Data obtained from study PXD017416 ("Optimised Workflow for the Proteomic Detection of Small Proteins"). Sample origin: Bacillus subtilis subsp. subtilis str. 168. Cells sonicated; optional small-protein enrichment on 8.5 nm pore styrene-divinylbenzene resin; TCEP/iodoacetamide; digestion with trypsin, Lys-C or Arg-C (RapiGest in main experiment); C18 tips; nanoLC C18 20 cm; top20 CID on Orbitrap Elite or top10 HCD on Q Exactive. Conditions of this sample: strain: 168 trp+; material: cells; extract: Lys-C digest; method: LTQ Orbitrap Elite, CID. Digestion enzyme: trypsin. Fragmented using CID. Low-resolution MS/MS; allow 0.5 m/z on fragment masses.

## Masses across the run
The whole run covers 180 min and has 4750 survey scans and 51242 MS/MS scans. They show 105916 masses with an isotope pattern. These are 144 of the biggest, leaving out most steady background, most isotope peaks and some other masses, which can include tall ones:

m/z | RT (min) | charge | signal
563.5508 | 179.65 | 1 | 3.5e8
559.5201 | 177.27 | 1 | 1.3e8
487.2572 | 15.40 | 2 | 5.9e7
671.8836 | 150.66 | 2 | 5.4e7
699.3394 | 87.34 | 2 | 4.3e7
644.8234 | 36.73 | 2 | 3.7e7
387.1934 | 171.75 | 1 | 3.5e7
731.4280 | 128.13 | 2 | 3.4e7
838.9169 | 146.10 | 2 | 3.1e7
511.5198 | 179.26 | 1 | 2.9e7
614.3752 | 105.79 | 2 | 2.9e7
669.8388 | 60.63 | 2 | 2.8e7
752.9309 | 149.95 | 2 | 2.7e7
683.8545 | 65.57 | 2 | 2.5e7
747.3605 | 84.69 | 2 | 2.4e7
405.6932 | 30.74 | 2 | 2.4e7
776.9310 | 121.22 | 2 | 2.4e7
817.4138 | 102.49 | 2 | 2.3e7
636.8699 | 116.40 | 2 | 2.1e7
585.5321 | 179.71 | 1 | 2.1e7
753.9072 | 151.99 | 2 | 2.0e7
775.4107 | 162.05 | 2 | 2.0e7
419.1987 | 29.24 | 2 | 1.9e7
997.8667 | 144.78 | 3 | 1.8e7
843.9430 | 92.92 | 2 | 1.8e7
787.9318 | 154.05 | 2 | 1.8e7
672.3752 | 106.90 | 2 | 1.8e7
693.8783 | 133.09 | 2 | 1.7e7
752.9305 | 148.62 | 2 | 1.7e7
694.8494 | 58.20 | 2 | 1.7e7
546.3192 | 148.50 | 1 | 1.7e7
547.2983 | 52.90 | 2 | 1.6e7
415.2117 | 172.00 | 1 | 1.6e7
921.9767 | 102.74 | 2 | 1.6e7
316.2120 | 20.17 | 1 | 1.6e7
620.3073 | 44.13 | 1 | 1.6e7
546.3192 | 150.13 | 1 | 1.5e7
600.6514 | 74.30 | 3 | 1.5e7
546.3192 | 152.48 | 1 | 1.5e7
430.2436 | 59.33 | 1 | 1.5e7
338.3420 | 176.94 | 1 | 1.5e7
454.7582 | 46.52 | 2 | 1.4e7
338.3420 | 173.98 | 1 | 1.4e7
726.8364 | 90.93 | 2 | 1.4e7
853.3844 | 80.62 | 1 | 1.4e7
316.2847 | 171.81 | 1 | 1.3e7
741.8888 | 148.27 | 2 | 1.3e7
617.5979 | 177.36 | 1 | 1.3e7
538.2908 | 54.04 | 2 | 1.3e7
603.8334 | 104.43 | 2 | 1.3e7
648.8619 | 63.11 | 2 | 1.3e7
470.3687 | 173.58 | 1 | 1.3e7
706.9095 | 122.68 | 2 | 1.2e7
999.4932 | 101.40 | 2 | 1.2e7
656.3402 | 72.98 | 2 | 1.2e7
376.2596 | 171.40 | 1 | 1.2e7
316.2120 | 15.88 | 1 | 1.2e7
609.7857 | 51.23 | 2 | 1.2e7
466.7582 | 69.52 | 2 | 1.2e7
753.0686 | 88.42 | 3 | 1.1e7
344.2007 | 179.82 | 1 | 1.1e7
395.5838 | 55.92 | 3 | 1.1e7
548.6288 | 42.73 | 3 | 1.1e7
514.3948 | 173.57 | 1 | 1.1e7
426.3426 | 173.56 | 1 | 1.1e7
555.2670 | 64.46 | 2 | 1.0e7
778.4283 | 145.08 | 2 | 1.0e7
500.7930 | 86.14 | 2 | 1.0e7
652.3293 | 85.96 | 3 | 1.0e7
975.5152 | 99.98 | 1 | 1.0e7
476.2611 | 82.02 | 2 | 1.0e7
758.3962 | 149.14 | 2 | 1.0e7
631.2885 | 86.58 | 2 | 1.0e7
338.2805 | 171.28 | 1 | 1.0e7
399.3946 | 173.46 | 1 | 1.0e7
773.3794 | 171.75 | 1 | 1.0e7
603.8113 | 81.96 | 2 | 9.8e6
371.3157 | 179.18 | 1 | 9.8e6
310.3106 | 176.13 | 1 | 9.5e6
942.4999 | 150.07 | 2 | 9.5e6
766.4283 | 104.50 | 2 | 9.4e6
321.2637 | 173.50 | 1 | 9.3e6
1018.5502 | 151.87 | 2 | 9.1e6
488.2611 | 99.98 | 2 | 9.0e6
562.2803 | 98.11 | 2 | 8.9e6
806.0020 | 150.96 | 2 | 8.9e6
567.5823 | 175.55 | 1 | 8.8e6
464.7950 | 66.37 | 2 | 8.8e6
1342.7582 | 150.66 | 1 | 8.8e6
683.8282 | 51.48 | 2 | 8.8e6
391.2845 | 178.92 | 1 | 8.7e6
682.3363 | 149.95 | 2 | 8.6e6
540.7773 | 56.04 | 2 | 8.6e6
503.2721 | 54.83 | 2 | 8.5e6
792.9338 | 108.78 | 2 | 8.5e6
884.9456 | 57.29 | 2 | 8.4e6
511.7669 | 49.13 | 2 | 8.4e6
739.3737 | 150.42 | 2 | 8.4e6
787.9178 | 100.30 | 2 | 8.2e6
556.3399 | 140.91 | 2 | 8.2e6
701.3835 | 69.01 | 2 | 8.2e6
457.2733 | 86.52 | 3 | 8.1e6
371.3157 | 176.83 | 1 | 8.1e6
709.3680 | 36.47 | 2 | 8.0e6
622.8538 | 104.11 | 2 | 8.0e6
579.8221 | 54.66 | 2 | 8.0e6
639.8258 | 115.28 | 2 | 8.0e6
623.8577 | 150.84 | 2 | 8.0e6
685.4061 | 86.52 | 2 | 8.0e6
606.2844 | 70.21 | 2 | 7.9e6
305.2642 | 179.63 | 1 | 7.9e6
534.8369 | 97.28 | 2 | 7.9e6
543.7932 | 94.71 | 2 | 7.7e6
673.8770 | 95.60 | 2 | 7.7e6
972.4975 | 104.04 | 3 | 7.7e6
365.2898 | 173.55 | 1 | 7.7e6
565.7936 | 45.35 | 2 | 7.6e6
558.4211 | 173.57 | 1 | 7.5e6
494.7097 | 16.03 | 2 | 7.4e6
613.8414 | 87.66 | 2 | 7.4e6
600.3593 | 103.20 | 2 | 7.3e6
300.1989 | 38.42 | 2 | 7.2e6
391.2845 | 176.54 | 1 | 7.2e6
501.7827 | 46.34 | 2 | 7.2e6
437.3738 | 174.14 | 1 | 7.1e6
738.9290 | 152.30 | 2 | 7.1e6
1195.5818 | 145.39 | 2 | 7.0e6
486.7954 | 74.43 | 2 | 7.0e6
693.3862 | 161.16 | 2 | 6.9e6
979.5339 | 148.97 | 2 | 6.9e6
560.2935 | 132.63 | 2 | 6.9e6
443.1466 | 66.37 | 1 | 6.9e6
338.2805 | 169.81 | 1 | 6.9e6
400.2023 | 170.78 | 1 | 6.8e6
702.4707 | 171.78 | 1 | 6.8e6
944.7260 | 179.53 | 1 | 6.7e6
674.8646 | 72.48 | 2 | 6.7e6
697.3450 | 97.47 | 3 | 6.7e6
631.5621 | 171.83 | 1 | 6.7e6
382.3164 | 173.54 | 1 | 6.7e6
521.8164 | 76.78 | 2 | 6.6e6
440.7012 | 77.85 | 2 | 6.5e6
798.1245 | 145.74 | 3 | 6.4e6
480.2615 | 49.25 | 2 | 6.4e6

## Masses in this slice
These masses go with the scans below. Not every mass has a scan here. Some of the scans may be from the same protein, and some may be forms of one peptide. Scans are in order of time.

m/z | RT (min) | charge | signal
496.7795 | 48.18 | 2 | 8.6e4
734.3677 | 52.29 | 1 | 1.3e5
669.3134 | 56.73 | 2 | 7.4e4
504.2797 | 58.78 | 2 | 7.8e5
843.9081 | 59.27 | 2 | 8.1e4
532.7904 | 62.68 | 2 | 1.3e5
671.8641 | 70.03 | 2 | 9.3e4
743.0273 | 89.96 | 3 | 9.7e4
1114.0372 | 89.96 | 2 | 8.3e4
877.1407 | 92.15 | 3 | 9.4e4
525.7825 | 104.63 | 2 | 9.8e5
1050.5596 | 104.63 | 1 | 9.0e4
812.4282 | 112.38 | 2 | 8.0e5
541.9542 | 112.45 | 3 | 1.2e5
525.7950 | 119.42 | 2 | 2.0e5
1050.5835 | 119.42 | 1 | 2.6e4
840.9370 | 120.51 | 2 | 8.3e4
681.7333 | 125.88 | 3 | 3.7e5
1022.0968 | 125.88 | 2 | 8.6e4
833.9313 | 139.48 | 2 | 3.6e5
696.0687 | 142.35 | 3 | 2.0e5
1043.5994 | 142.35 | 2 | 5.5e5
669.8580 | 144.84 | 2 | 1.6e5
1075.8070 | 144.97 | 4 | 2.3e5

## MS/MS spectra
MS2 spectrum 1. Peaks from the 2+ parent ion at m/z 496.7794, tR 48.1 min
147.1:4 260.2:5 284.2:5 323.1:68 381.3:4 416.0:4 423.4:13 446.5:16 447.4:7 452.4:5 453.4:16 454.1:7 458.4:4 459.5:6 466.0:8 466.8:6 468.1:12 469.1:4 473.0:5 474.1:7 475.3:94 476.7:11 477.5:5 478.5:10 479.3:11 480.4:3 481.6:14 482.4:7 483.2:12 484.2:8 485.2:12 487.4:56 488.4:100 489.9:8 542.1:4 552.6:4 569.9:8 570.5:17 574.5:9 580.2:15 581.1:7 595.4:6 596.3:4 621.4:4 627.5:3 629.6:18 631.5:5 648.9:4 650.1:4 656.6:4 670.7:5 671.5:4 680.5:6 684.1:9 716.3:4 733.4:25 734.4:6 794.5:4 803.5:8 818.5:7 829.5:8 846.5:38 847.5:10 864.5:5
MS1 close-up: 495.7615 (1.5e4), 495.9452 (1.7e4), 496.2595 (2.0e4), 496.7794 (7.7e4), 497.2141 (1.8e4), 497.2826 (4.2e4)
Putative peptide: [+43.0058]-LRQEYLK
Chance of being right: 70%
Fragment ions:
  147.1 y1
  260.2 y2
  423.4 y3
  487.4 prec-H2O^2
  570.5 b4
  680.5 y5
  716.3 b5-NH3
  733.4 b5
  734.4 b5 isotope
  829.5 b6-NH3
  846.5 b6
  847.5 b6 isotope

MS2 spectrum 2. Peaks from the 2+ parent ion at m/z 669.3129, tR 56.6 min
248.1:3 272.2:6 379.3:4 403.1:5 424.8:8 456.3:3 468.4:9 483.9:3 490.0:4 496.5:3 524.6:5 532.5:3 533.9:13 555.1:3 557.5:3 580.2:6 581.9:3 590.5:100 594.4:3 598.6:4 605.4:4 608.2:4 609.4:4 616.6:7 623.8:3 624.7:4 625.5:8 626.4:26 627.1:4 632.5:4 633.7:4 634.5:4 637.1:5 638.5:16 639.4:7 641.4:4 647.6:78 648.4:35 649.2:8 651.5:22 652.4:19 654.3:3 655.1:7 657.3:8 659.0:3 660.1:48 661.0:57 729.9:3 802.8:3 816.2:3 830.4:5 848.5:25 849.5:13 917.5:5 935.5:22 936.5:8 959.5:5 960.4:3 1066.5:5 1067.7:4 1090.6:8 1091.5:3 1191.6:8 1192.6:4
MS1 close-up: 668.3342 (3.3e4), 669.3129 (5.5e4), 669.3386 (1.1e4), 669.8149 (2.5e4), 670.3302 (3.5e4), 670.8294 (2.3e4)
Putative peptide: [+43.0058]-DIMSPSREMTK
Chance of being right: 85%
Fragment ions:
  248.1 y2
  272.2 b2
  379.3 y3
  403.1 b3
  424.8 y7^2
  468.4 y8^2
  533.9 y9^2
  590.5 y10^2
  660.1 prec-H2O^2
  848.5 y7
  849.5 y7 isotope
  917.5 y8-H2O
  935.5 y8
  936.5 y8 isotope
  959.5 b8
  960.4 b8 isotope
  1066.5 y9
  1067.7 y9 isotope
  1090.6 b9
  1091.5 b9 isotope
  1191.6 b10
  1192.6 b10 isotope

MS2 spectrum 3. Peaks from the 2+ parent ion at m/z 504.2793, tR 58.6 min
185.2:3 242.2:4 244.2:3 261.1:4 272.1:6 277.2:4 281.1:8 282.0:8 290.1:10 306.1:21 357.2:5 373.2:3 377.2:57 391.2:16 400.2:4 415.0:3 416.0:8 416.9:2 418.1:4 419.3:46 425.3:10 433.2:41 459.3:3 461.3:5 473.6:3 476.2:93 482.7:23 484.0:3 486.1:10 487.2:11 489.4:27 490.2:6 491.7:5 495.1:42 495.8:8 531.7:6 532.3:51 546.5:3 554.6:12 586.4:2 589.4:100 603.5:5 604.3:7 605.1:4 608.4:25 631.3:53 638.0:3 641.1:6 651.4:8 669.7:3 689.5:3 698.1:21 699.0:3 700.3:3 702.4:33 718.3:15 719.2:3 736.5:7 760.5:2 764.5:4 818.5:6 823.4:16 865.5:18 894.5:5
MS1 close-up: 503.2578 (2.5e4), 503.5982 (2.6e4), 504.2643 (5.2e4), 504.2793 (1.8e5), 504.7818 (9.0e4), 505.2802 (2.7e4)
Putative peptide: AAYILVSDR
Chance of being right: 99%
Fragment ions:
  272.1 y2-H2O
  290.1 y2
  306.1 b3
  377.2 y3
  391.2 a4
  419.3 b4
  433.2 y7^2
  476.2 y4
  495.1 prec-H2O^2
  532.3 b5
  589.4 y5
  631.3 b6
  700.3 b7-H2O
  702.4 y6
  718.3 b7
  719.2 b7 isotope
  865.5 y7

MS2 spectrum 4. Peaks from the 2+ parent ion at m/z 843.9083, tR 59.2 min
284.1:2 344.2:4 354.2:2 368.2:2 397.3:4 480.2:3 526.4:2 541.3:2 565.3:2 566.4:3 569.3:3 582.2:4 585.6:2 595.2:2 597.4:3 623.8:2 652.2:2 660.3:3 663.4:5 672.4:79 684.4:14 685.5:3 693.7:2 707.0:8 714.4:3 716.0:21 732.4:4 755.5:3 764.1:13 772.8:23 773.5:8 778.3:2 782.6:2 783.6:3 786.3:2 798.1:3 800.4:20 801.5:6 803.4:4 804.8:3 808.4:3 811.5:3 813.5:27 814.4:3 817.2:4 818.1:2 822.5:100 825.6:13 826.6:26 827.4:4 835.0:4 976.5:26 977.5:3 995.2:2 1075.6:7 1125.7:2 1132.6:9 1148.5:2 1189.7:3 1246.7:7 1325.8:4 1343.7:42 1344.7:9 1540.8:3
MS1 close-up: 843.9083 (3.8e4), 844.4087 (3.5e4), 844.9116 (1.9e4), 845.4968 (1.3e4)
Putative peptide: [+43.0058]-VNSPGGGVYESAEIHK
Chance of being right: 85%
Fragment ions:
  284.1 y2
  344.2 b3
  397.3 y3
  480.2 b5-H2O
  526.4 y4
  595.2 b7-NH3
  597.4 y5
  672.4 y13^2
  684.4 y6
  685.5 y6 isotope
  707.0 y14-H2O^2
  716.0 y14^2
  764.1 y15-H2O^2
  772.8 y15^2
  813.5 y7
  814.4 y7 isotope
  835.0 prec-H2O^2
  976.5 y8
  977.5 y8 isotope
  1075.6 y9
  1132.6 y10
  1189.7 y11
  1246.7 y12
  1325.8 y13-H2O
  1343.7 y13
  1344.7 y13 isotope
  1540.8 b15

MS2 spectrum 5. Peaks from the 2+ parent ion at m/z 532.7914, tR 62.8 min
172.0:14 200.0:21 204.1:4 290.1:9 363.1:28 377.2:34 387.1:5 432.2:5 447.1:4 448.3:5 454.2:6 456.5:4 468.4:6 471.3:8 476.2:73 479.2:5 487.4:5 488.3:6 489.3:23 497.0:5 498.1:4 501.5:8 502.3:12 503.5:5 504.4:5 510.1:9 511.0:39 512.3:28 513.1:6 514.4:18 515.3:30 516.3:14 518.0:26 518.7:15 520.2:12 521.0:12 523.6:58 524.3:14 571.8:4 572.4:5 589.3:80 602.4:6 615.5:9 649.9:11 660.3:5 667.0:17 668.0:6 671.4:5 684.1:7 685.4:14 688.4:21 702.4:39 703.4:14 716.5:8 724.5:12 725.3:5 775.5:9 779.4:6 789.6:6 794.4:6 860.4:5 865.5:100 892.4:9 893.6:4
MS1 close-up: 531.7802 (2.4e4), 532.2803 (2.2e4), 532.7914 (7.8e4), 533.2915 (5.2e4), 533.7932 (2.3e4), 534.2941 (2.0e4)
Compared with scan 3, the neutral mass is about 57.02 Da heavier. The peaks in common include that scan's y2, y3, y4, y5, y6 and y7. Moved by the same mass: scan 3's b3 to 363.1, b6 to 688.4, b7 to 775.5.
Putative peptide: [+57.0215]-AAYILVSDR
Chance of being right: 70%
Fragment ions:
  172.0 a2
  200.0 b2
  290.1 y2
  363.1 b3
  377.2 y3
  476.2 y4
  523.6 prec-H2O^2
  589.3 y5
  688.4 b6
  702.4 y6
  703.4 y6 isotope
  775.5 b7
  865.5 y7

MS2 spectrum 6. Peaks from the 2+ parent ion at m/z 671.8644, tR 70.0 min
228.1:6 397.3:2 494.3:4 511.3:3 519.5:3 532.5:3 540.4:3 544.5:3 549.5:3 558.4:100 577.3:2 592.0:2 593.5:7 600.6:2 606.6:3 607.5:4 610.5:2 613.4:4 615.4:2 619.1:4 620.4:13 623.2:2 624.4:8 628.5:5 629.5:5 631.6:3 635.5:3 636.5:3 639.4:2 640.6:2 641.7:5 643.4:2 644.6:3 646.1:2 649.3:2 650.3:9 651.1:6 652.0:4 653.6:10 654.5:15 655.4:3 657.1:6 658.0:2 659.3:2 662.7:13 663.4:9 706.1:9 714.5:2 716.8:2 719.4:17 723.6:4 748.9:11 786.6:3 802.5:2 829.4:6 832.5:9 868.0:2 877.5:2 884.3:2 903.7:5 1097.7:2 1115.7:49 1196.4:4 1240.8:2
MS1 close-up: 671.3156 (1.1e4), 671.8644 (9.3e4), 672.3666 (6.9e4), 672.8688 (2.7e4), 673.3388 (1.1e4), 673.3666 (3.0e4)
Putative peptide: LNPDAIVTTDGVK
Chance of being right: 99%
Fragment ions:
  228.1 b2
  494.3 b5-NH3
  511.3 b5
  519.5 y5
  558.4 y11^2
  615.4 y12^2
  620.4 y6
  624.4 b6
  662.7 prec-H2O^2
  719.4 y7
  723.6 b7
  832.5 y8
  903.7 y9
  1115.7 y11

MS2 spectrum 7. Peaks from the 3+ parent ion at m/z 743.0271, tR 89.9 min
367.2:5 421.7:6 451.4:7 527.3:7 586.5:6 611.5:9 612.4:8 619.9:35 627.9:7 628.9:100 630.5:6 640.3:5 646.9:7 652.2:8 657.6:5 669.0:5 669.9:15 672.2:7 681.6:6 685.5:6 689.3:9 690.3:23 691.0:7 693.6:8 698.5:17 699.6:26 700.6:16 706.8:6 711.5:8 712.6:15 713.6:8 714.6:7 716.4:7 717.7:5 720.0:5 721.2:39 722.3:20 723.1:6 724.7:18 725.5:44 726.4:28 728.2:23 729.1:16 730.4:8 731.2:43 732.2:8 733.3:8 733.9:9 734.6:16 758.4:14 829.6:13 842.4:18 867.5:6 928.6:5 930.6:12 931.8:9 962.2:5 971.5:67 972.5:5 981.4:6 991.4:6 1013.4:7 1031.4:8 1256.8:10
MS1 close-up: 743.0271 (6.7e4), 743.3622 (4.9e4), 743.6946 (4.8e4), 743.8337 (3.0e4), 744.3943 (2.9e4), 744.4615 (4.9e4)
Putative peptide: [+43.0058]-HQYEAGLEPQTTAYTFTVK
Chance of being right: 85%
Fragment ions:
  421.7 b7^2
  619.9 y11-H2O^2
  628.9 y11^2
  672.2 b5
  693.6 y12^2
  758.4 y6
  829.6 y7
  842.4 b7
  867.5 b15^2
  930.6 y8
  971.5 b8
  972.5 b8 isotope
  991.4 b17^2
  1031.4 y9
  1256.8 y11

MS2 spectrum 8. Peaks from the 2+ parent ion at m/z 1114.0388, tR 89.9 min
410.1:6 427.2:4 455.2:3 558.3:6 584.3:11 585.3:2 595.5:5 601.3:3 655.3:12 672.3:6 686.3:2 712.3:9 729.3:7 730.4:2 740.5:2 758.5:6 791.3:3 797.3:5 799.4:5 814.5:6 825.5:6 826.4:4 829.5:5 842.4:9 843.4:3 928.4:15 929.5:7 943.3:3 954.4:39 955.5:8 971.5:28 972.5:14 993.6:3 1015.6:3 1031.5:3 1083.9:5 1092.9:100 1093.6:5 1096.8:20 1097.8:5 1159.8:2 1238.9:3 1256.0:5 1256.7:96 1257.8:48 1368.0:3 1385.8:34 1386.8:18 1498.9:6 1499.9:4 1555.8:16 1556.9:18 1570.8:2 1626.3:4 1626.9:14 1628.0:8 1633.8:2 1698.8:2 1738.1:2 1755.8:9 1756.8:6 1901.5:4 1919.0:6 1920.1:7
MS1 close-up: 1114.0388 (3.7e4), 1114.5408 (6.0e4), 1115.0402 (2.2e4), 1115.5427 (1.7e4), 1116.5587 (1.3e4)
The same neutral mass as scan 7, in a different charge state and at about the same time. Shared peaks include scan 7's b5, b7, b8, y6, y7, y9 and y11.
Putative peptide: [+43.0058]-HQYEAGLEPQTTAYTFTVK
Chance of being right: 90%
Fragment ions:
  455.2 b3-NH3
  584.3 b4-NH3
  585.3 b4-NH3 isotope
  595.5 y5
  601.3 b4
  655.3 b5-NH3
  672.3 b5
  712.3 b6-NH3
  729.3 b6
  730.4 b6 isotope
  740.5 y6-H2O
  758.5 y6
  825.5 b7-NH3
  826.4 b7-NH3 isotope
  829.5 y7
  842.4 b7
  843.4 b7 isotope
  954.4 b8-NH3
  955.5 b8-NH3 isotope
  971.5 b8
  972.5 b8 isotope
  1031.5 y9
  1159.8 y10
  1256.7 y11
  1257.8 y11 isotope
  1385.8 y12
  1386.8 y12 isotope
  1498.9 y13
  1499.9 y13 isotope
  1555.8 y14
  1556.9 y14 isotope
  1626.9 y15
  1628.0 y15 isotope
  1755.8 y16
  1756.8 y16 isotope
  1919.0 y17
  1920.1 y17 isotope

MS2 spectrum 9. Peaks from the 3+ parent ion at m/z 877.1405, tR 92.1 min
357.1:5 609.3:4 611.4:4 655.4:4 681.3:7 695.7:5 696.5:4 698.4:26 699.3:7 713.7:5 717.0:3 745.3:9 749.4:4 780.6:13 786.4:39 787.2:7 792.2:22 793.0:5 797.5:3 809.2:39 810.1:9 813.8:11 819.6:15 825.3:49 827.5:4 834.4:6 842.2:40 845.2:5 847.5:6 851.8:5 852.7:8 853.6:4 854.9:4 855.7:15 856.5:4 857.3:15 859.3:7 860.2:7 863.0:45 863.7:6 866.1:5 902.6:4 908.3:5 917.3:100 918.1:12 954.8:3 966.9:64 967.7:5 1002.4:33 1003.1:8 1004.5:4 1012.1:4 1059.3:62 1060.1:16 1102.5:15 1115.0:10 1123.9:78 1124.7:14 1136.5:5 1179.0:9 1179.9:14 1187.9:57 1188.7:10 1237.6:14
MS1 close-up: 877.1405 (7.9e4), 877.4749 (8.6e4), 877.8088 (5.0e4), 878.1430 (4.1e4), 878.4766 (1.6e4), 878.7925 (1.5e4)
Putative peptide: [+43.0058]-LVQENAVSEGAVYIQTTRGVAPRK
Chance of being right: 30%
Fragment ions:
  681.3 b6-NH3
  695.7 y12^2
  698.4 b6
  699.3 b6 isotope
  745.3 y13^2
  780.6 y14^2
  792.2 y22^3
  797.5 b7
  809.2 y15^2
  825.3 y23^3
  917.3 y17^2
  966.9 y18^2
  1002.4 y19^2 or b18^2
  1059.3 y20^2
  1123.9 y21^2
  1187.9 y22^2
  1237.6 y23^2

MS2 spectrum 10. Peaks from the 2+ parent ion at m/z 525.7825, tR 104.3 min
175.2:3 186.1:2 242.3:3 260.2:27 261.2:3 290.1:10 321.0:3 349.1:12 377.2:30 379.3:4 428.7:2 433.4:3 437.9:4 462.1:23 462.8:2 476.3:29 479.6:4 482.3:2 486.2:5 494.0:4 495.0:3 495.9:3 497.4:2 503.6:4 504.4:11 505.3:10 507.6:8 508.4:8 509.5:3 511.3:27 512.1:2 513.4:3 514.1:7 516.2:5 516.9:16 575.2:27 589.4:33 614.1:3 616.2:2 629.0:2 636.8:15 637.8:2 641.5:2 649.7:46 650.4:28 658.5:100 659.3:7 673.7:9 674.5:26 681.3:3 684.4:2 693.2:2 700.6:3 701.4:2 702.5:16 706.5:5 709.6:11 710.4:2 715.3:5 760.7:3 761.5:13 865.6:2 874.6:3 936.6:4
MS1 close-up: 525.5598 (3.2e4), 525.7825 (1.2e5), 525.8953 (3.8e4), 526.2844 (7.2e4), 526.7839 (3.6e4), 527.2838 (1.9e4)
Against scan 3, this peptide measures about 43.01 Da heavier. The peaks in common include scan 3's y2, y3, y4, y5 and y6. Moved by the same mass: that scan's b3 to 349.1, b4 to 462.1, b5 to 575.2, b6 to 674.5, b7 to 761.5.
Putative peptide: [+43.0058]-AAYILVSDR
Chance of being right: 90%
Fragment ions:
  175.2 y1
  186.1 b2
  290.1 y2
  349.1 b3
  377.2 y3
  462.1 b4
  476.3 y4
  516.9 prec-H2O^2
  575.2 b5
  589.4 y5
  674.5 b6
  684.4 y6-H2O
  702.5 y6
  761.5 b7
  936.6 y8

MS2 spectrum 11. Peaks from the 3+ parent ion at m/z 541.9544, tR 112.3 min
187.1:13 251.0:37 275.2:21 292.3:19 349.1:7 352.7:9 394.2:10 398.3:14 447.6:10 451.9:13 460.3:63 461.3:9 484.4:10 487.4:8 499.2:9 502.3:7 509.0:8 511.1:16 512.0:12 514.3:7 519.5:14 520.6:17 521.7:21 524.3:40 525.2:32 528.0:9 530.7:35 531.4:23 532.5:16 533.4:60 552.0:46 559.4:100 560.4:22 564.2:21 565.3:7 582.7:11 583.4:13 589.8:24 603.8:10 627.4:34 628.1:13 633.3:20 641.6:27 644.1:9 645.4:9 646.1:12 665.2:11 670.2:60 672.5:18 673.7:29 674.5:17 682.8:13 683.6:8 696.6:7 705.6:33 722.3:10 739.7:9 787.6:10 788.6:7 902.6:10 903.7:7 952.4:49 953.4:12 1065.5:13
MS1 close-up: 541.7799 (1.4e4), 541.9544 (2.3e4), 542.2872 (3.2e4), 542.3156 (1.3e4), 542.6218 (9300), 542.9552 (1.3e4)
Putative peptide: TLEGYSADDLVTVLK
Chance of being right: 99%
Fragment ions:
  187.1 a2
  352.7 b7-H2O^2
  394.2 y7^2
  451.9 y8^2
  460.3 y4
  461.3 y4 isotope
  487.4 y9^2
  524.3 b10-H2O^2
  530.7 y10^2
  533.4 b10^2
  559.4 y5
  560.4 y5 isotope
  564.2 b5
  565.3 b5 isotope
  582.7 b11^2
  633.3 b6-H2O or b12^2
  672.5 y6
  682.8 b13^2
  696.6 y13-H2O^2
  705.6 y13^2
  722.3 b7
  739.7 b14^2
  902.6 y8
  903.7 y8 isotope
  952.4 b9
  953.4 b9 isotope
  1065.5 b10

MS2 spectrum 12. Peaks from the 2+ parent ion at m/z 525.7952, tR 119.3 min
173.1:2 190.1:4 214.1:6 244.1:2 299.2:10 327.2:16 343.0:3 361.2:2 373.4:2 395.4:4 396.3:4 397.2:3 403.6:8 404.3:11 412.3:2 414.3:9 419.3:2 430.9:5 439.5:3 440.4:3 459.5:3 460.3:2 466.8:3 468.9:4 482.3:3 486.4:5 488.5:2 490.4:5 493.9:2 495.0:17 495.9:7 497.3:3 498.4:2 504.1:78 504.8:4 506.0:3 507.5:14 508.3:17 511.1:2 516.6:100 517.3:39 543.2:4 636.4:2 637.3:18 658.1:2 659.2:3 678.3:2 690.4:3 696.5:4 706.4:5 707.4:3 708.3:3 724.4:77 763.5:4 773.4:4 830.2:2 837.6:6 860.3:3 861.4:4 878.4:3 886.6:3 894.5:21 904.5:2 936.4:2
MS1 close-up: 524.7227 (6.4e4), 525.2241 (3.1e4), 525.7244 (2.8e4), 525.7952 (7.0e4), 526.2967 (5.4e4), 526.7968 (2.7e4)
Putative peptide: [+43.0058]-LGISFETIK
Chance of being right: 85%
Fragment ions:
  214.1 b2
  299.2 a3
  327.2 b3
  361.2 y3
  414.3 b4
  490.4 y4
  516.6 prec-H2O^2
  543.2 b5-H2O
  637.3 y5
  690.4 b6
  706.4 y6-H2O
  724.4 y6
  773.4 b7-H2O
  894.5 y8
  904.5 b8

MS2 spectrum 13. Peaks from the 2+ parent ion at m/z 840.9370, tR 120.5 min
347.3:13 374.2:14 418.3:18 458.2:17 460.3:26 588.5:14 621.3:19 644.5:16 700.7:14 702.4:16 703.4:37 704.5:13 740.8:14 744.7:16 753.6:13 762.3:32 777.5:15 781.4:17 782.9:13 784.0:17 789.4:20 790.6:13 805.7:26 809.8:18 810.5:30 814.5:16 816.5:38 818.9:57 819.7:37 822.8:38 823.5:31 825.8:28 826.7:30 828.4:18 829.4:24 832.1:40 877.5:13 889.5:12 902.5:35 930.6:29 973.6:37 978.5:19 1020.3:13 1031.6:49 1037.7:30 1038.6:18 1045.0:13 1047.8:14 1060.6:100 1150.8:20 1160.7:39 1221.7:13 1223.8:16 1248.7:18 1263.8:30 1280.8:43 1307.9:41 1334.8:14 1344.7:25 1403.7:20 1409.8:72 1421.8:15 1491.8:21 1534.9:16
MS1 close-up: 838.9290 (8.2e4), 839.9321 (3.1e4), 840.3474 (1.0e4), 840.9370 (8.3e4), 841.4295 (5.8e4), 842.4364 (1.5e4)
Putative peptide: MLEFETNIDGLASIK
Chance of being right: 90%
Fragment ions:
  347.3 y3
  374.2 b3
  418.3 y4
  588.5 y6
  703.4 y7
  704.5 y7 isotope
  816.5 y8
  832.1 prec-H2O^2
  930.6 y9
  978.5 b8
  1031.6 y10
  1160.7 y11
  1263.8 b11
  1307.9 y12
  1334.8 b12
  1403.7 b13-H2O
  1421.8 b13
  1534.9 b14

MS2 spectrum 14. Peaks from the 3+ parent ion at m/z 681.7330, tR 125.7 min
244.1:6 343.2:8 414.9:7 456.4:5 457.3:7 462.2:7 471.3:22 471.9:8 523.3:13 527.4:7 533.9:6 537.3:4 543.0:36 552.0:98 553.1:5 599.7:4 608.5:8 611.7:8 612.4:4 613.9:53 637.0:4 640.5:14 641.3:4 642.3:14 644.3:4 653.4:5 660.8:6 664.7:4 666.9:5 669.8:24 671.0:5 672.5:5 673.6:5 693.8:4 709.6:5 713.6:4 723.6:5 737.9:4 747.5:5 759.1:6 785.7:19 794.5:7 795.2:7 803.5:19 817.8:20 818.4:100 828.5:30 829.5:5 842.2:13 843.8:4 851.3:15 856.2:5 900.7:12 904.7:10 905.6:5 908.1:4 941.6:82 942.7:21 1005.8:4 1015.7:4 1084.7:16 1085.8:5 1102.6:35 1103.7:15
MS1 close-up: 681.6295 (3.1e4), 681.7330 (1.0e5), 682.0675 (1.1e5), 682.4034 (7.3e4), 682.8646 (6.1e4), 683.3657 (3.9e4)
Putative peptide: DIGRSVSLLPTTYIAIVPK
Chance of being right: 99%
Fragment ions:
  343.2 y3
  414.9 b8^2
  456.4 y4
  471.3 b9^2
  527.4 y5
  543.0 y10-H2O^2
  552.0 y10^2
  608.5 y11^2
  640.5 y6
  759.1 b14^2
  785.7 b15-H2O^2
  794.5 b15^2
  803.5 y7
  828.5 b8
  829.5 b8 isotope
  842.2 b16-H2O^2
  851.3 b16^2
  900.7 b17^2
  904.7 y8
  905.6 y8 isotope
  908.1 y17^2
  941.6 b9
  942.7 b9 isotope
  1084.7 y10-H2O
  1085.8 y10-H2O isotope
  1102.6 y10
  1103.7 y10 isotope

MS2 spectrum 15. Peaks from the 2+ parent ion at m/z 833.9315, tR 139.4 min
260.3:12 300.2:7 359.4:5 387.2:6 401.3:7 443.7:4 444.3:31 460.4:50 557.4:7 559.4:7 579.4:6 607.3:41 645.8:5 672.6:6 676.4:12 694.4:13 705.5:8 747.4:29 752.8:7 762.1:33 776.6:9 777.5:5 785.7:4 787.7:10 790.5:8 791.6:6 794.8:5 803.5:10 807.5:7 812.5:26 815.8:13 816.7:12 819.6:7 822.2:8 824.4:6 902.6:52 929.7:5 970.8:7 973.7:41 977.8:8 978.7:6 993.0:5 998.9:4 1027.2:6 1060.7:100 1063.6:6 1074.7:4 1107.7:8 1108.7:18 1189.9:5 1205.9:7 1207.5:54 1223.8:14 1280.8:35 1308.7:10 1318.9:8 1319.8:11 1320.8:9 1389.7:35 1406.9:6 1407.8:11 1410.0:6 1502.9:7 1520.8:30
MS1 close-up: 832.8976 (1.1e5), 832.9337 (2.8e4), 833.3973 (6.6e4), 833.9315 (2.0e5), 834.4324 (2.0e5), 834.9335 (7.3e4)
Relative to scan 11, this peptide measures about 43.01 Da heavier. Recurring here: that scan's y4, y5, y6, y8 and y13^2. Shifted by that mass: scan 11's b5 to 607.3, b10 to 1108.7.
Putative peptide: [+43.0058]-TLEGYSADDLVTVLK
Chance of being right: 90%
Fragment ions:
  260.3 y2
  387.2 b3
  444.3 b4
  460.4 y4
  559.4 y5
  579.4 a5
  607.3 b5
  672.6 y6
  676.4 b6-H2O
  694.4 b6
  705.5 y13^2
  747.4 b7-H2O
  762.1 y14^2
  787.7 y7
  902.6 y8
  973.7 y9
  1060.7 y10
  1108.7 b10
  1207.5 b11
  1223.8 y11
  1280.8 y12
  1308.7 b12
  1407.8 b13
  1502.9 b14-H2O
  1520.8 b14

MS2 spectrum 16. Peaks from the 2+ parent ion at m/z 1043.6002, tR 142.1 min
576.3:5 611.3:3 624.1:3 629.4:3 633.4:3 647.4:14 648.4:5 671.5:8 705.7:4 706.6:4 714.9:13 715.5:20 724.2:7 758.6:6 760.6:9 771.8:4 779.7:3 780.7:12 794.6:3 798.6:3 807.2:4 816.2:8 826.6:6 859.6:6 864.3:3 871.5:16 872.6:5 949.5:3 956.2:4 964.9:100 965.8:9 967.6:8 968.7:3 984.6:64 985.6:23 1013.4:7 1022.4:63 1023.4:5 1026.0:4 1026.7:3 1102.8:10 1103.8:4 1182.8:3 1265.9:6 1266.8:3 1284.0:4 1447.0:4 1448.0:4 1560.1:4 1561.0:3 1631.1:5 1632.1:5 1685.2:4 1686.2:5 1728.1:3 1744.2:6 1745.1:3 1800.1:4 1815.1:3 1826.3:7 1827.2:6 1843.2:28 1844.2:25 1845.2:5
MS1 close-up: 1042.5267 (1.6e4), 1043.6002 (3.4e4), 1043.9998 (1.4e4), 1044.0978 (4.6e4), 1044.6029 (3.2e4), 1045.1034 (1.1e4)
Relative to scan 14, this peptide measures about 43.01 Da heavier. Shared peaks include scan 14's y10. Shifted by that mass, divided by the ion's charge: scan 14's b8 to 871.5, b9 to 984.6, b14^2 to 780.7.
Putative peptide: [+43.0058]-DIGRSVSLLPTTYIAIVPK
Chance of being right: 50%
Fragment ions:
  671.5 b6
  780.7 b14^2
  871.5 b8
  872.6 b8 isotope
  964.9 y18^2
  967.6 b9-NH3
  968.7 b9-NH3 isotope
  984.6 b9
  985.6 b9 isotope
  1102.8 y10
  1103.8 y10 isotope
  1182.8 b11
  1265.9 b12-H2O
  1447.0 b13
  1448.0 b13 isotope
  1560.1 b14
  1561.0 b14 isotope
  1631.1 b15
  1632.1 b15 isotope
  1744.2 b16
  1745.1 b16 isotope
  1826.3 b17-NH3
  1827.2 b17-NH3 isotope
  1843.2 b17
  1844.2 b17 isotope

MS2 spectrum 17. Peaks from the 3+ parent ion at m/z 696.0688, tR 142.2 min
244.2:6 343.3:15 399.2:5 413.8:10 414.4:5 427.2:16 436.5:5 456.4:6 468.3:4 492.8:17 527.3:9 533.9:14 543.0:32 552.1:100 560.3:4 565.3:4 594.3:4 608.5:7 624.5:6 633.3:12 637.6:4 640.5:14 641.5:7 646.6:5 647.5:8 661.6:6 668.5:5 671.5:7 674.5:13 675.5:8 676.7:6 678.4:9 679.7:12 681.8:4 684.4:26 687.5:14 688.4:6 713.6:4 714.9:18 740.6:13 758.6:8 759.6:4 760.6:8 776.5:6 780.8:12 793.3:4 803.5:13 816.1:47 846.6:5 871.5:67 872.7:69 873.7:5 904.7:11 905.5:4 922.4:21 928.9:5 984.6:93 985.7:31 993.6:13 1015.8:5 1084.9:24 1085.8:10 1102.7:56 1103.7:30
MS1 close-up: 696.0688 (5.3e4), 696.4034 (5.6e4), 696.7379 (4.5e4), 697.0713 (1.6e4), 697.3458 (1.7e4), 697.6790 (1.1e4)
Compared with scan 14, this peptide measures about 43.01 Da heavier. The peaks in common include scan 14's y4, y5, y6, y7, y8, y10, y10^2 and y11^2. Shifted by that mass, divided by the ion's charge: that scan's b8 to 871.5, b8^2 to 436.5, b9 to 984.6, b9^2 to 492.8, b14^2 to 780.8.
Putative peptide: [+43.0058]-DIGRSVSLLPTTYIAIVPK
Chance of being right: 55%
Fragment ions:
  343.3 y3
  436.5 b8^2
  456.4 y4
  468.3 b4-NH3
  492.8 b9^2
  527.3 y5
  543.0 y10-H2O^2
  552.1 y10^2
  608.5 y11^2
  640.5 y6
  641.5 y6 isotope
  671.5 b6
  714.9 b13-H2O^2
  780.8 b14^2
  803.5 y7
  816.1 b15^2
  871.5 b8
  872.7 b16^2
  904.7 y8
  922.4 b17^2
  984.6 b9
  985.7 b9 isotope
  1102.7 y10
  1103.7 y10 isotope

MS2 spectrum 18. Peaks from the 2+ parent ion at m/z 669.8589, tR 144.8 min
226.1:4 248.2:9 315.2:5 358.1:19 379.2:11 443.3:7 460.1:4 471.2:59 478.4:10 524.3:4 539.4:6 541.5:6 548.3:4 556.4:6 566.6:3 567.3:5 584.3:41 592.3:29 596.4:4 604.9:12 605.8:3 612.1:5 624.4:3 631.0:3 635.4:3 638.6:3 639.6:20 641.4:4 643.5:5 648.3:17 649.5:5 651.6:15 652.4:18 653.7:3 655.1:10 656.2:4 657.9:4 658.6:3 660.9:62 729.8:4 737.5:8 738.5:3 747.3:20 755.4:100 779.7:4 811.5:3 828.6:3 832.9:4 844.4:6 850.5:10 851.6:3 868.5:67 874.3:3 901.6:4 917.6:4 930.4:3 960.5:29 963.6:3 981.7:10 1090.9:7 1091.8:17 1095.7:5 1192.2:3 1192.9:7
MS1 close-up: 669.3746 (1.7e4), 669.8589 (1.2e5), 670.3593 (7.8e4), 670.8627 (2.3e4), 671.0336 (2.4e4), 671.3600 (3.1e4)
Putative peptide: [+43.0058]-SLNLLYNVMTK
Chance of being right: 90%
Fragment ions:
  226.1 b2-H2O
  248.2 y2
  358.1 b3
  379.2 y3
  443.3 a4
  471.2 b4
  478.4 y4
  548.3 y9^2
  556.4 a5
  567.3 b5-NH3
  584.3 b5
  592.3 y5
  604.9 y10^2
  660.9 prec-H2O^2
  737.5 y6-H2O
  747.3 b6
  755.4 y6
  844.4 b7-NH3
  850.5 y7-H2O
  851.6 y7-H2O isotope
  868.5 y7
  960.5 b8
  963.6 y8-H2O
  981.7 y8
  1091.8 b9
  1095.7 y9

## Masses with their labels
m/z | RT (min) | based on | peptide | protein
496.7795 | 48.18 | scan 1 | [+43.0058]-LRQEYLK (uncertain) | ynzC, if the peptide is right
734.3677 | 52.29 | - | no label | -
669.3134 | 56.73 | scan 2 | [+43.0058]-DIMSPSREMTK | sppA
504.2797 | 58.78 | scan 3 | AAYILVSDR | lutC
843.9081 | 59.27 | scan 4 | [+43.0058]-VNSPGGGVYESAEIHK | sppA
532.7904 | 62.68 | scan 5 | [+57.0215]-AAYILVSDR (uncertain) | lutC, if the peptide is right
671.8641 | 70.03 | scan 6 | LNPDAIVTTDGVK | yvrC
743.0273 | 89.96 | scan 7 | [+43.0058]-HQYEAGLEPQTTAYTFTVK | dat
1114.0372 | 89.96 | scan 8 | [+43.0058]-HQYEAGLEPQTTAYTFTVK | dat
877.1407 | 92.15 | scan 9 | [+43.0058]-LVQENAVSEGAVYIQTTRGVAPRK (only a guess) | dat, if the peptide is right
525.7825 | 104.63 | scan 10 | [+43.0058]-AAYILVSDR | lutC
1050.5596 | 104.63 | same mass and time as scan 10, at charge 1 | [+43.0058]-AAYILVSDR | lutC
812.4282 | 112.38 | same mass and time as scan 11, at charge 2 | TLEGYSADDLVTVLK | lutC
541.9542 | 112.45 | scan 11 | TLEGYSADDLVTVLK | lutC
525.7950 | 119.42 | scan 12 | [+43.0058]-LGISFETIK | sppA
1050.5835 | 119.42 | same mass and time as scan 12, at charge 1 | [+43.0058]-LGISFETIK | sppA
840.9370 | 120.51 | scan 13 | MLEFETNIDGLASIK | ftsZ
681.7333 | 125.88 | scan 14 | DIGRSVSLLPTTYIAIVPK | lutC
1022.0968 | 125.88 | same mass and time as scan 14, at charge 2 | DIGRSVSLLPTTYIAIVPK | lutC
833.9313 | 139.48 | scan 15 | [+43.0058]-TLEGYSADDLVTVLK | lutC
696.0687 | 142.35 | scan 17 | [+43.0058]-DIGRSVSLLPTTYIAIVPK (uncertain) | lutC, if the peptide is right
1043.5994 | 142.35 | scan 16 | [+43.0058]-DIGRSVSLLPTTYIAIVPK (uncertain) | lutC, if the peptide is right
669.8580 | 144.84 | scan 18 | [+43.0058]-SLNLLYNVMTK | dat
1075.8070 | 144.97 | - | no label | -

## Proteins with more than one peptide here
- Scans 2, 4 and 12: 3 peptides of Putative signal peptide peptidase SppA (sppA, O34525). These scans cover residues 109-124, 186-194 and 200-210 of its 335 residues.
- Scans 3, 10, 11, 14 and 15: 3 peptides of Lactate utilization protein C (lutC, O32259). These scans cover residues 42-56, 160-178 and 232-240 of its 240 residues. Scans 5, 16 and 17 may belong here too.
- Scans 7, 8 and 18: 2 peptides of D-alanine aminotransferase (dat, O07597). These scans cover residues 100-118 and 145-155 of its 282 residues. Scan 9 may belong here too.